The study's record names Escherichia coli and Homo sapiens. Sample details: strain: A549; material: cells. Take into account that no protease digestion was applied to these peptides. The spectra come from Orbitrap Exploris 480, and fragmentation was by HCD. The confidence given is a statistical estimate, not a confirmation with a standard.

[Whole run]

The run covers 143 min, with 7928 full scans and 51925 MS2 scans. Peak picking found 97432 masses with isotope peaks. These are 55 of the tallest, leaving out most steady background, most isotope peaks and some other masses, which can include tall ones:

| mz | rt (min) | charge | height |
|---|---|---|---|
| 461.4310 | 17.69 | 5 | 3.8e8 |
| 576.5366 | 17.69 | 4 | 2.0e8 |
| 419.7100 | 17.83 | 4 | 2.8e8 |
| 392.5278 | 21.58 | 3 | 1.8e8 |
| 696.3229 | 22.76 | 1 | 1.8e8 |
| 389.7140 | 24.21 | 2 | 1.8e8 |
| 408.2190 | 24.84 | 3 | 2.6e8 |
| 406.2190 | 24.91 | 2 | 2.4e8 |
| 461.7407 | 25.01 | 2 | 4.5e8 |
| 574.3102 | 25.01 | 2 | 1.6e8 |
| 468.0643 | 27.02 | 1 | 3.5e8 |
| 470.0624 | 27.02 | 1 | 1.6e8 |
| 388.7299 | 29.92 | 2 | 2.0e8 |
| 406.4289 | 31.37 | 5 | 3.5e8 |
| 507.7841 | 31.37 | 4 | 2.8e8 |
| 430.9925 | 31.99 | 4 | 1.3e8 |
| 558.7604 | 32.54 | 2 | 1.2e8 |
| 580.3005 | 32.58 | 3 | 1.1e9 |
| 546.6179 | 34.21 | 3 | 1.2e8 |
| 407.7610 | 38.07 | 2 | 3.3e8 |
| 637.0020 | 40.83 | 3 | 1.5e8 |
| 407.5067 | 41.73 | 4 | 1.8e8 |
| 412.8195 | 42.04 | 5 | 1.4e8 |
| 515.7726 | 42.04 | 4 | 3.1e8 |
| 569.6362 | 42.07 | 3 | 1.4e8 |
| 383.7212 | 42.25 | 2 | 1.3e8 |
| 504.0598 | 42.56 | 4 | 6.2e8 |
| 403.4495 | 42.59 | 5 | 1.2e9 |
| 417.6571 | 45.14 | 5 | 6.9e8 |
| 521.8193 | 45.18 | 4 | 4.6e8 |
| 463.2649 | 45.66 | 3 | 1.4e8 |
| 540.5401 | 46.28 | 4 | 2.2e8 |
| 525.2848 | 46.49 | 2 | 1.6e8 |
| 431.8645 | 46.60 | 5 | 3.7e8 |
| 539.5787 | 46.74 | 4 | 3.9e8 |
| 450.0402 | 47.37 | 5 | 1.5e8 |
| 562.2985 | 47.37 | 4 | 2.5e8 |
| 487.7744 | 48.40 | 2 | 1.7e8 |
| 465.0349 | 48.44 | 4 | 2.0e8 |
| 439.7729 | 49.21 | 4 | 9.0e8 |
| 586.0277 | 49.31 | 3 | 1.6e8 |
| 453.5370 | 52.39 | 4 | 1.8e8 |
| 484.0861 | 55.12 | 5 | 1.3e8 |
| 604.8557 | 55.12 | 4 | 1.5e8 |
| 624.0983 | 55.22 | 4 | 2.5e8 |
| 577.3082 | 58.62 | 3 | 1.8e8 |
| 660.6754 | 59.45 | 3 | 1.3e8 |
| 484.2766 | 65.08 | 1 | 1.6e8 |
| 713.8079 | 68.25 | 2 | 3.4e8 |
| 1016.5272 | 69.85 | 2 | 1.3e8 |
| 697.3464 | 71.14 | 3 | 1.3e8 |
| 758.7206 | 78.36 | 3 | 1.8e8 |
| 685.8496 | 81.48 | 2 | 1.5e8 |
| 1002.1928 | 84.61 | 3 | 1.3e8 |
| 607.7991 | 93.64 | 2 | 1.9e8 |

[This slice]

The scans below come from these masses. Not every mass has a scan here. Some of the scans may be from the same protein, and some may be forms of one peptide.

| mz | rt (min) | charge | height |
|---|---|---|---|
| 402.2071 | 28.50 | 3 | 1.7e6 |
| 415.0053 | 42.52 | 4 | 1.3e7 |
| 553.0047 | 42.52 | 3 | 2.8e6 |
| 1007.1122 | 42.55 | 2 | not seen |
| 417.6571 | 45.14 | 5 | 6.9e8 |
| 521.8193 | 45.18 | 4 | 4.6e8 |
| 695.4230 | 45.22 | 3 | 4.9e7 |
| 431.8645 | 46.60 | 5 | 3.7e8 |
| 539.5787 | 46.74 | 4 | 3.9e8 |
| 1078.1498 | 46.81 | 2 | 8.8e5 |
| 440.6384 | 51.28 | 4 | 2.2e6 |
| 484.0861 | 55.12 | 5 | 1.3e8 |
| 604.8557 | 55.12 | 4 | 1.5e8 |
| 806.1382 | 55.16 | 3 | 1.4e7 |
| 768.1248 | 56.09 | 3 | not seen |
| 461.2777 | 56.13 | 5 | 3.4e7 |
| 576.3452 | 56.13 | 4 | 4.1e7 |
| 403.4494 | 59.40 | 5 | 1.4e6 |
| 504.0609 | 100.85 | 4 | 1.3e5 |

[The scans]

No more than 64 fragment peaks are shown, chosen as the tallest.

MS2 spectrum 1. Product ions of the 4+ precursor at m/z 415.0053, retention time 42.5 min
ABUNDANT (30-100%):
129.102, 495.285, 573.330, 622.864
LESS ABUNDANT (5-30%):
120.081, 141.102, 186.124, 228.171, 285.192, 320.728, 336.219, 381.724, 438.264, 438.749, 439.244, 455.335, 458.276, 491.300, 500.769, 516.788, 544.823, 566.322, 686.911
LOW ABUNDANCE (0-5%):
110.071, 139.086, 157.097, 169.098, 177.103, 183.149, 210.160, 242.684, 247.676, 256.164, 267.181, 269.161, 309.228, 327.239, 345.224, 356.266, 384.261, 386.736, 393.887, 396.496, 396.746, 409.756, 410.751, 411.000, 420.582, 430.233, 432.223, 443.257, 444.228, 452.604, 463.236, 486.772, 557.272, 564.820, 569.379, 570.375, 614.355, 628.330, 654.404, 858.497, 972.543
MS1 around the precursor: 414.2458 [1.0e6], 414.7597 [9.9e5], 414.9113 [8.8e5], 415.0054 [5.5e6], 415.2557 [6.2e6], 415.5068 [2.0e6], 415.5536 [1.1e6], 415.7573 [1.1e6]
Likeliest peptide: GKVKVGVNGFGRIGRL 99%
Annotated peaks:
120.081 Imm-F
129.102 int(VG-CO)
157.097 int(VG)
169.098 b2-NH3
186.124 b2
228.171 int(KV)
247.676 b5-H2O++
256.164 int(VGV)
267.181 b3-H2O
285.192 b3
327.239 int(VKV)
336.219 y6++
345.224 y3
356.266 int(KVK)
384.261 int(VKVG)
409.756 y7++
410.751 precursor-NH3++++
411.000 precursor-NH3++++ iso1
438.264 y8++
455.335 int(KVKV)
458.276 y13+++
486.772 y9-NH3++
491.300 y14+++
495.285 y9++
544.823 y10++
564.820 y11-NH3++
569.379 b6
573.330 y11++
614.355 y12-NH3++
622.864 y12++
654.404 y6-NH3
686.911 y13++
858.497 y8-NH3
972.543 y9-NH3

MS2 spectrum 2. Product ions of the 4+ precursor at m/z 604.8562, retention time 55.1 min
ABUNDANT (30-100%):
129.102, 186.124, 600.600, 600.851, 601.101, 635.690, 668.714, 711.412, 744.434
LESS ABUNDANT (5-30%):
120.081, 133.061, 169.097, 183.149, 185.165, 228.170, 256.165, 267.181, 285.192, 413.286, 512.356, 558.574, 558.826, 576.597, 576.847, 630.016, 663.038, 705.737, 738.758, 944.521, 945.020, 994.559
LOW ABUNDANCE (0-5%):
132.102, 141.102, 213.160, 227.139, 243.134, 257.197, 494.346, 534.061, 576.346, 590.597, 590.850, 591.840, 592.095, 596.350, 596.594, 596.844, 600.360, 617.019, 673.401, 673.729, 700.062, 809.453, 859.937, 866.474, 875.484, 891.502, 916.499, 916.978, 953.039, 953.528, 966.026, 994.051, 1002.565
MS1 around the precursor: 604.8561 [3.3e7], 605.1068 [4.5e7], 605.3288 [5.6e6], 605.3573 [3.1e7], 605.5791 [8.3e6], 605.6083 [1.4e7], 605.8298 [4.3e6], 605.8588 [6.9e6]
Compared with scan 1, the neutral mass is about 759.40 Da heavier. Recurring here: scan 1's b2 and b3. Shifted by that mass, divided by the ion's charge: scan 1's y11++ to 953.039 (y18++ here), y12++ to 1002.565 (y19++ here), y13+++ to 711.412 (y20+++ here), y14+++ to 744.434 (y21+++ here).
Likeliest peptide: GKVKVGVNGFGRIGRLVTRAAFN 90%
Annotated peaks:
120.081 Imm-F
133.061 y1
169.097 b2-NH3
185.165 int(LV-CO)
186.124 b2
213.160 int(LV)
228.170 int(KV)
256.165 int(VGV)
257.197 a3
267.181 b3-H2O
285.192 b3
413.286 b4
494.346 b5-H2O
512.356 b5
558.574 y21++++
558.826 y21++++ iso1
590.597 y22++++
590.850 y22++++ iso1
591.840 b12-NH3++
600.360 b12++
600.600 precursor-NH3++++
600.851 y11-NH3++
635.690 y18+++
668.714 y19+++
711.412 y20+++
744.434 y21+++
809.453 y15-NH3++
866.474 y16-NH3++
891.502 y8
944.521 y18-NH3++
945.020 y18-NH3++ iso1
953.039 y18++
994.051 y19-NH3++
994.559 y19-NH3++ iso1
1002.565 y19++

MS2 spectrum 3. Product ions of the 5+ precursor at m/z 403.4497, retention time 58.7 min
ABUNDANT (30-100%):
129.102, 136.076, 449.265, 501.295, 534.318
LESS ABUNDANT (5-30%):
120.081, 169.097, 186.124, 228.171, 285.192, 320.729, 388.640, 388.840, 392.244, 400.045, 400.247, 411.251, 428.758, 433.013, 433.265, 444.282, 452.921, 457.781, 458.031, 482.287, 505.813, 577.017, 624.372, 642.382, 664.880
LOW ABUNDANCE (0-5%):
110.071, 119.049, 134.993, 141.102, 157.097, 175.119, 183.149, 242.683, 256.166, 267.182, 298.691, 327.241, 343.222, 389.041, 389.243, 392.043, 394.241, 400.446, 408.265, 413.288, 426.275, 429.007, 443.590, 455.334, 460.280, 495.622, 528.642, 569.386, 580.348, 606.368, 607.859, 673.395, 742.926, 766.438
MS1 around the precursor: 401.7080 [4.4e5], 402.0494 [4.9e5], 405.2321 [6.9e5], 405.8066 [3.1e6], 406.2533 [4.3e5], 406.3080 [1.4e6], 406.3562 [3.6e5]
Relative to scan 1, this peptide measures about 356.22 Da heavier. Shared peaks include scan 1's b2 and b3. Shifted by that mass, divided by the ion's charge: that scan's y9++ to 673.395 (y12++ here), y13+++ to 577.017 (y16+++ here).
Likeliest peptide: GKVKVGVNGFGRIGRLVTR 99%
Annotated peaks:
120.081 Imm-F
129.102 int(VG-CO)
157.097 int(VG)
169.097 b2-NH3
175.119 y1
186.124 b2
228.171 int(KV)
256.166 int(VGV)
267.182 b3-H2O
285.192 b3
327.241 int(VKV)
343.222 y9+++
392.043 y18^5
392.244 y10+++
400.045 precursor-NH3^5
400.247 precursor-NH3^5 iso1
400.446 precursor-NH3^5 iso2
411.251 y11+++
413.288 b4
449.265 y12+++
455.334 int(KVKV)
482.287 y13+++
501.295 y14+++
505.813 y9-NH3++
534.318 y15+++
577.017 y16+++
607.859 y11-NH3++
664.880 y12-NH3++
673.395 y12++
742.926 y14-NH3++

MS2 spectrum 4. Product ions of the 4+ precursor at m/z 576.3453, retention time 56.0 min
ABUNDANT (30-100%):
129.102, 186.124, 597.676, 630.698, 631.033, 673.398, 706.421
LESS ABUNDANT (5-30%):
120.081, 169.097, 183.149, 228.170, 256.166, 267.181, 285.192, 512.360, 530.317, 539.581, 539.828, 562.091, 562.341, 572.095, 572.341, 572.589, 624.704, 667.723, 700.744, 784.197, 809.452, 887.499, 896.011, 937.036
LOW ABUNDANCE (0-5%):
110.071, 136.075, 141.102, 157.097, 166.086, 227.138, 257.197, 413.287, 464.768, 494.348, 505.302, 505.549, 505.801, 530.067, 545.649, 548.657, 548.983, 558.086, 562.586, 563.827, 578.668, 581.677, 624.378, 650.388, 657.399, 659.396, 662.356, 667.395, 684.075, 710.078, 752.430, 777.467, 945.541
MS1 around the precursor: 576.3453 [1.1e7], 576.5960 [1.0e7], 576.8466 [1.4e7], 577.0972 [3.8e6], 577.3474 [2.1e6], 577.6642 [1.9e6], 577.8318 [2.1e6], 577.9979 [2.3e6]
Relative to scan 2, this peptide measures about 114.04 Da lighter. Shared peaks include scan 2's b2, b3, b4 and b5. Moved by the same mass, divided by the ion's charge: scan 2's y8 to 777.467 (y7 here), y18++ to 896.011 (y17++ here), y18+++ to 597.676 (y17+++ here), y19++ to 945.541 (y18++ here), y19+++ to 630.698 (y18+++ here).
Likeliest peptide: GKVKVGVNGFGRIGRLVTRAAF 90%
Annotated peaks:
120.081 Imm-F
129.102 int(VG-CO)
157.097 int(VG)
166.086 y1
169.097 b2-NH3
186.124 b2
228.170 int(KV)
256.166 int(VGV)
257.197 a3
267.181 b3-H2O
285.192 b3
413.287 b4
494.348 b5-H2O
505.302 y19++++
505.549 y19++++ iso1
505.801 y19++++ iso2
512.360 b5
530.067 y20++++
530.317 y20++++ iso1
545.649 y15+++
562.091 y21++++
562.341 y21++++ iso1
572.095 precursor-NH3++++
572.341 precursor-NH3++++ iso1
572.589 precursor-NH3++++ iso2
578.668 y16+++
597.676 y17+++
630.698 y18+++
631.033 y18+++ iso1
650.388 y12-NH3++
673.398 y19+++
706.421 y20+++
752.430 y14-NH3++
777.467 y7
809.452 y15-NH3++
887.499 y17-NH3++
896.011 y17++
937.036 y18-NH3++
945.541 y18++

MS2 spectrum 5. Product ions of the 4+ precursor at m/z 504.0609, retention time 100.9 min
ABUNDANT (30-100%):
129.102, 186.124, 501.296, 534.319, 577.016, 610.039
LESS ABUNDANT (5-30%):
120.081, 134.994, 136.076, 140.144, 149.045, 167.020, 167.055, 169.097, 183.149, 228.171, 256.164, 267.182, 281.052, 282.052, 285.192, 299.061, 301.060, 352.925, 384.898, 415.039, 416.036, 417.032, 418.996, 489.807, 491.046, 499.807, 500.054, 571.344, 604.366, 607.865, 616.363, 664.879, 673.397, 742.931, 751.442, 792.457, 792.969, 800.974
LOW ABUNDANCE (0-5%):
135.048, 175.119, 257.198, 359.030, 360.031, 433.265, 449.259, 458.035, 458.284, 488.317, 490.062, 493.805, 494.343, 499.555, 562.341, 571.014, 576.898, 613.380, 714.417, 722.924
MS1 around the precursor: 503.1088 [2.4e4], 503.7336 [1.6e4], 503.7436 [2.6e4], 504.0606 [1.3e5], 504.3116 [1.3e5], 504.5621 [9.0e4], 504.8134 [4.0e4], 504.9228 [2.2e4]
The same neutral mass as scan 3, in a different charge state, but 42 min later. Shared peaks include that scan's b2, b3, y1, y12++, y14+++, y15+++ and y16+++.
Likeliest peptide: GKVKVGVNGFGRIGRLVTR 99%
Annotated peaks:
120.081 Imm-F
169.097 b2-NH3
175.119 y1
186.124 b2
228.171 int(KV)
256.164 int(VGV)
257.198 a3
267.182 b3-H2O
285.192 b3
488.317 y4
489.807 y18++++
490.062 y18++++ iso1
494.343 b5-H2O
499.555 precursor-H2O++++
499.807 precursor-NH3++++
500.054 precursor-NH3++++ iso1
501.296 y14+++
534.319 y15+++
577.016 y16+++
607.865 y11-NH3++
610.039 y17+++
664.879 y12-NH3++
673.397 y12++
714.417 y13-NH3++
722.924 y13++
742.931 y14-NH3++
751.442 y14++
792.457 y15-NH3++
800.974 y15++

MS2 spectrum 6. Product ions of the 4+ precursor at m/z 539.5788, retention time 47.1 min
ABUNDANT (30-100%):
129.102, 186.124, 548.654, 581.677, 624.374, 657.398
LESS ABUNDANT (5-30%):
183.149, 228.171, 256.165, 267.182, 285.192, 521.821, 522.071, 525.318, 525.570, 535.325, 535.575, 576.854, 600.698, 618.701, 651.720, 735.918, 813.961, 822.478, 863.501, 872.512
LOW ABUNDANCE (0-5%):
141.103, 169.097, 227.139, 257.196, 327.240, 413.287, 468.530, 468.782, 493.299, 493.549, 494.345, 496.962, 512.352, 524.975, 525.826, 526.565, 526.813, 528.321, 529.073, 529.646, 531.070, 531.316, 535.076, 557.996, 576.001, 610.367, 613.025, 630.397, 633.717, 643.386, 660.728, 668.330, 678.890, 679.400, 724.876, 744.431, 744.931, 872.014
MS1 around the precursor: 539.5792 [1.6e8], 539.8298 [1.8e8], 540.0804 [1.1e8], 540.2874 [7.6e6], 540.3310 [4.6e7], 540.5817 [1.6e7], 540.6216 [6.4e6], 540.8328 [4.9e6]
Relative to scan 5, the neutral mass is about 142.07 Da heavier. Recurring here: scan 5's b2 and b3. Shifted by that mass, divided by the ion's charge: scan 5's y4 to 630.397 (y6 here), y12++ to 744.431 (y14++ here), y14++ to 822.478 (y16++ here), y14+++ to 548.654 (y16+++ here), y15++ to 872.014 (y17++ here).
Likeliest peptide: GKVKVGVNGFGRIGRLVTRAA 90%
Annotated peaks:
169.097 b2-NH3
186.124 b2
228.171 int(KV)
256.165 int(VGV)
257.196 a3
267.182 b3-H2O
285.192 b3
327.240 int(VKV)
413.287 b4
468.530 y18++++
468.782 y18++++ iso1
493.299 y19++++
493.549 y19++++ iso1
494.345 b5-H2O
512.352 b5
529.646 y15+++
535.076 precursor-H2O++++
535.325 precursor-NH3++++
535.575 precursor-NH3++++ iso1
548.654 y16+++
576.854 y11-NH3++
581.677 y17+++
624.374 y18+++
630.397 y6
657.398 y19+++
678.890 y13-NH3++
735.918 y14-NH3++
744.431 y14++
744.931 y14++ iso1
813.961 y16-NH3++
822.478 y16++
863.501 y17-NH3++
872.014 y17++
872.512 y17++ iso1

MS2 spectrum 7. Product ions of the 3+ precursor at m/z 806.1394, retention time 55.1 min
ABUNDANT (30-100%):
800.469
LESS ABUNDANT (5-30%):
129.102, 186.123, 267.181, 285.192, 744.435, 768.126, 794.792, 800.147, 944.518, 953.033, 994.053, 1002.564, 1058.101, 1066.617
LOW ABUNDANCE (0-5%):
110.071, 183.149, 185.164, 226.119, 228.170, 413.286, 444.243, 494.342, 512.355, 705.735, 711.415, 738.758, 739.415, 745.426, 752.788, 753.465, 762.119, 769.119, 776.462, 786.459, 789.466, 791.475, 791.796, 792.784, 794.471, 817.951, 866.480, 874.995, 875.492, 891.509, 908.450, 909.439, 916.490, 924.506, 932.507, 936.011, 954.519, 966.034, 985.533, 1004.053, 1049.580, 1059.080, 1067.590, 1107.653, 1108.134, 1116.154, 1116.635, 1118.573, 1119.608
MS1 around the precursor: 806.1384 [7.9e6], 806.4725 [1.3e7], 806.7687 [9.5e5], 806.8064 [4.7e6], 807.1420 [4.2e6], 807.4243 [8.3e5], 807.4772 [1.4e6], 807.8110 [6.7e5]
The same neutral mass as scan 2, at another charge and at about the same time. The peaks in common include scan 2's b3, b4, b5, y8, y18++, y19++, y20+++ and y21+++.
Likeliest peptide: GKVKVGVNGFGRIGRLVTRAAFN 90%
Annotated peaks:
186.123 b2
228.170 int(KV)
267.181 b3-H2O
285.192 b3
413.286 b4
494.342 b5-H2O
512.355 b5
711.415 y20+++
744.435 y21+++
789.466 y14++
800.147 precursor-H2O+++
800.469 precursor-NH3+++
817.951 y15++
866.480 y16-NH3++
874.995 y16++
875.492 y16++ iso1
891.509 y8
924.506 y17++
944.518 y18-NH3++
953.033 y18++
994.053 y19-NH3++
1002.564 y19++
1058.101 y20-NH3++
1066.617 y20++
1107.653 y21-NH3++
1116.154 y21++

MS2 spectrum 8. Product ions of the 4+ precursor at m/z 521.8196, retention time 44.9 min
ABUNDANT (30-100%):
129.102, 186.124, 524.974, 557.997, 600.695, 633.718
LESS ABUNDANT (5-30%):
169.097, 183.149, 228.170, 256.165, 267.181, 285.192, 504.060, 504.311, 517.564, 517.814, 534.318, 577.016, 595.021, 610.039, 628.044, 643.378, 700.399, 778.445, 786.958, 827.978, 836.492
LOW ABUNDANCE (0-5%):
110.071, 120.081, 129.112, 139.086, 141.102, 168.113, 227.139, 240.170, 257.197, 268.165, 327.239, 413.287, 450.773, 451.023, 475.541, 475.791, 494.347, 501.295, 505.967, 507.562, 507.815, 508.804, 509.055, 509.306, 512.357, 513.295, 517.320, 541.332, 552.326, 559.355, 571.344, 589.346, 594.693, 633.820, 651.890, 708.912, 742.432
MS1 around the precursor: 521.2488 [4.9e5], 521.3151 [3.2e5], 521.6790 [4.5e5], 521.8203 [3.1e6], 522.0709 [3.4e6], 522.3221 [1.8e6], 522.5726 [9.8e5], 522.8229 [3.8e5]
Compared with scan 5, this peptide measures about 71.03 Da heavier. Shared peaks include that scan's b2 and b3. Moved by the same mass, divided by the ion's charge: scan 5's y4 to 559.355 (y5 here), y12++ to 708.912 (y13++ here), y14++ to 786.958 (y15++ here), y14+++ to 524.974 (y15+++ here), y15++ to 836.492 (y16++ here).
Likeliest peptide: GKVKVGVNGFGRIGRLVTRA 90%
Annotated peaks:
120.081 Imm-F
168.113 b2-H2O
169.097 b2-NH3
186.124 b2
228.170 int(KV)
256.165 int(VGV)
257.197 a3
267.181 b3-H2O
268.165 b3-NH3
285.192 b3
327.239 int(VKV)
413.287 b4
450.773 y17++++
451.023 y17++++ iso1
475.541 y18++++
475.791 y18++++ iso1
494.347 b5-H2O
505.967 y14+++
507.562 y19++++
507.815 y19++++ iso1
509.306 b15+++
512.357 b5
513.295 b11-H2O++
517.320 precursor-H2O++++
517.564 precursor-NH3++++
517.814 precursor-NH3++++ iso1
524.974 y15+++
541.332 y10-NH3++
557.997 y16+++
559.355 y5
600.695 y17+++
633.718 y18+++
643.378 y12-NH3++
651.890 y12++
700.399 y13-NH3++
708.912 y13++
778.445 y15-NH3++
786.958 y15++
827.978 y16-NH3++
836.492 y16++

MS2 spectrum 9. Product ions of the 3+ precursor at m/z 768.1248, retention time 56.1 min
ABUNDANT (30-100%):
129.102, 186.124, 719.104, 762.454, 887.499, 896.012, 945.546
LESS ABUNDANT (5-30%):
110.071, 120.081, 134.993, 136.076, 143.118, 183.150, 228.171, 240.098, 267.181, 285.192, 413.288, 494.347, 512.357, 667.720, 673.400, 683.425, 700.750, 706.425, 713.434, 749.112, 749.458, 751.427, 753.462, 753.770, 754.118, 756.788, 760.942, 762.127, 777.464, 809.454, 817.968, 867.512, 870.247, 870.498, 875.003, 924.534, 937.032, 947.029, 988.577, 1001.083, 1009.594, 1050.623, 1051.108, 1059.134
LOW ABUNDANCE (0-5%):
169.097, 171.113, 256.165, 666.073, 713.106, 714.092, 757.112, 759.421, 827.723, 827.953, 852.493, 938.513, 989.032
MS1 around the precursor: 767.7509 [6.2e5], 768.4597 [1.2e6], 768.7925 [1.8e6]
Same neutral mass as scan 4, in a different charge state and at about the same time. The peaks in common include scan 4's b3, b4, b5, y7, y17++, y18++, y19+++ and y20+++.
Likeliest peptide: GKVKVGVNGFGRIGRLVTRAAF 90%
Annotated peaks:
120.081 Imm-F
143.118 int(IG-CO)
169.097 b2-NH3
171.113 int(IG)
186.124 b2
228.171 int(KV)
256.165 int(VGV)
267.181 b3-H2O
285.192 b3
413.288 b4
494.347 b5-H2O
512.357 b5
673.400 y19+++
706.425 y20+++
760.942 y14++
762.127 precursor-H2O+++
762.454 precursor-NH3+++
777.464 y7
809.454 y15-NH3++
817.968 y15++
887.499 y17-NH3++
896.012 y17++
937.032 y18-NH3++
945.546 y18++
1001.083 y19-NH3++
1009.594 y19++
1050.623 y20-NH3++
1059.134 y20++

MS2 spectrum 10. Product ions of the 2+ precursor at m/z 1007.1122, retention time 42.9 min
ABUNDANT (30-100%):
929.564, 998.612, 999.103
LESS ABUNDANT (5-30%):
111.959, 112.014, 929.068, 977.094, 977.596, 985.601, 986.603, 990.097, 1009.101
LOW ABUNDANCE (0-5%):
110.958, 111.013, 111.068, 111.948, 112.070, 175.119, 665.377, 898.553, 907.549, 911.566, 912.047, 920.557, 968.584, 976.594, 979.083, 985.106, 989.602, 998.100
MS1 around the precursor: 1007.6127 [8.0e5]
Likeliest peptide: GKVKVGVNGFGRIGRLVTR 60% or other 40%
Annotated peaks:
175.119 y1
968.584 b10-H2O
998.100 precursor-H2O++
998.612 precursor-NH3++

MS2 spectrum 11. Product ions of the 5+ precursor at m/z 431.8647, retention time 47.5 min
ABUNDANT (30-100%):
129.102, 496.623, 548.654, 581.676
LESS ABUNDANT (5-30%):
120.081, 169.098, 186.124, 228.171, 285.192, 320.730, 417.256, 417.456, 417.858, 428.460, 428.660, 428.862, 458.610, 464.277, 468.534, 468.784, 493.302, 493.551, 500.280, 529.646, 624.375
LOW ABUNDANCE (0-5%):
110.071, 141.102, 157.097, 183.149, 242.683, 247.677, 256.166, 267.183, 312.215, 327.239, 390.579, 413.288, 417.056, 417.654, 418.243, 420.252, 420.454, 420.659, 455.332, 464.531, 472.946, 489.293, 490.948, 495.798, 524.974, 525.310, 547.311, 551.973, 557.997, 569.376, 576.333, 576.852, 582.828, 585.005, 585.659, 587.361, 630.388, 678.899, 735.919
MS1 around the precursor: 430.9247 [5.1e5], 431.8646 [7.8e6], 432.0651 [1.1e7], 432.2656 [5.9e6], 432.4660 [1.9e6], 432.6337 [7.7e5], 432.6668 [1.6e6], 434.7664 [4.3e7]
Same neutral mass as scan 6, in a different charge state and at about the same time. Shared peaks include scan 6's b2, b3, b4, y6, y15+++, y16+++, y17+++ and y18+++.
Likeliest peptide: GKVKVGVNGFGRIGRLVTRAA 99%
Annotated peaks:
120.081 Imm-F
129.102 int(VG-CO)
157.097 int(VG)
169.098 b2-NH3
186.124 b2
228.171 int(KV)
247.677 b5-H2O++
256.166 int(VGV)
267.183 b3-H2O
285.192 b3
327.239 int(VKV)
390.579 y11+++
413.288 b4
418.243 y4
428.460 precursor-NH3^5
428.660 precursor-NH3^5 iso1
428.862 precursor-NH3^5 iso2
455.332 int(KVKV)
458.610 y13+++
496.623 y14+++
500.280 y5-NH3
529.646 y15+++
548.654 y16+++
569.376 b6
576.852 y11-NH3++
581.676 y17+++
624.375 y18+++
630.388 y6
678.899 y13-NH3++
735.919 y14-NH3++

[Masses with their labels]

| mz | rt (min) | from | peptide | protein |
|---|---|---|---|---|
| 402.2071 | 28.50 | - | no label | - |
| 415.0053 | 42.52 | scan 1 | GKVKVGVNGFGRIGRL | GAPDH |
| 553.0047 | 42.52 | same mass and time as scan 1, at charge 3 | GKVKVGVNGFGRIGRL | GAPDH |
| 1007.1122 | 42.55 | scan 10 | GKVKVGVNGFGRIGRLVTR (uncertain) | GAPDH, if the peptide is right |
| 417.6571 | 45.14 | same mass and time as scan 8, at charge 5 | GKVKVGVNGFGRIGRLVTRA | GAPDH |
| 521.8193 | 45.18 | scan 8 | GKVKVGVNGFGRIGRLVTRA | GAPDH |
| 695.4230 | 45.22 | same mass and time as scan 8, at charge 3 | GKVKVGVNGFGRIGRLVTRA | GAPDH |
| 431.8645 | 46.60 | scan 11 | GKVKVGVNGFGRIGRLVTRAA | GAPDH |
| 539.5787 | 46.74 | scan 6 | GKVKVGVNGFGRIGRLVTRAA | GAPDH |
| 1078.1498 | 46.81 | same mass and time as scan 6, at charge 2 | GKVKVGVNGFGRIGRLVTRAA | GAPDH |
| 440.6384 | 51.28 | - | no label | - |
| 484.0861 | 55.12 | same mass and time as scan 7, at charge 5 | GKVKVGVNGFGRIGRLVTRAAFN | GAPDH |
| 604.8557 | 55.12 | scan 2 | GKVKVGVNGFGRIGRLVTRAAFN | GAPDH |
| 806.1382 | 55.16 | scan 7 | GKVKVGVNGFGRIGRLVTRAAFN | GAPDH |
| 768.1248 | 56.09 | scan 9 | GKVKVGVNGFGRIGRLVTRAAF | GAPDH |
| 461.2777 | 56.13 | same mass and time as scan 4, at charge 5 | GKVKVGVNGFGRIGRLVTRAAF | GAPDH |
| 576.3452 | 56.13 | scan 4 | GKVKVGVNGFGRIGRLVTRAAF | GAPDH |
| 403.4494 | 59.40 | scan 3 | GKVKVGVNGFGRIGRLVTR | GAPDH |
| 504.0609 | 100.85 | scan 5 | GKVKVGVNGFGRIGRLVTR | GAPDH |

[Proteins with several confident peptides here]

- Scans 1, 2, 3, 4, 5, 6, 7, 8, 9 and 11: 6 peptides of Glyceraldehyde-3-phosphate dehydrogenase (GAPDH, P04406). These scans cover residues 2-24 of its 335 residues. Scan 10 may belong here too.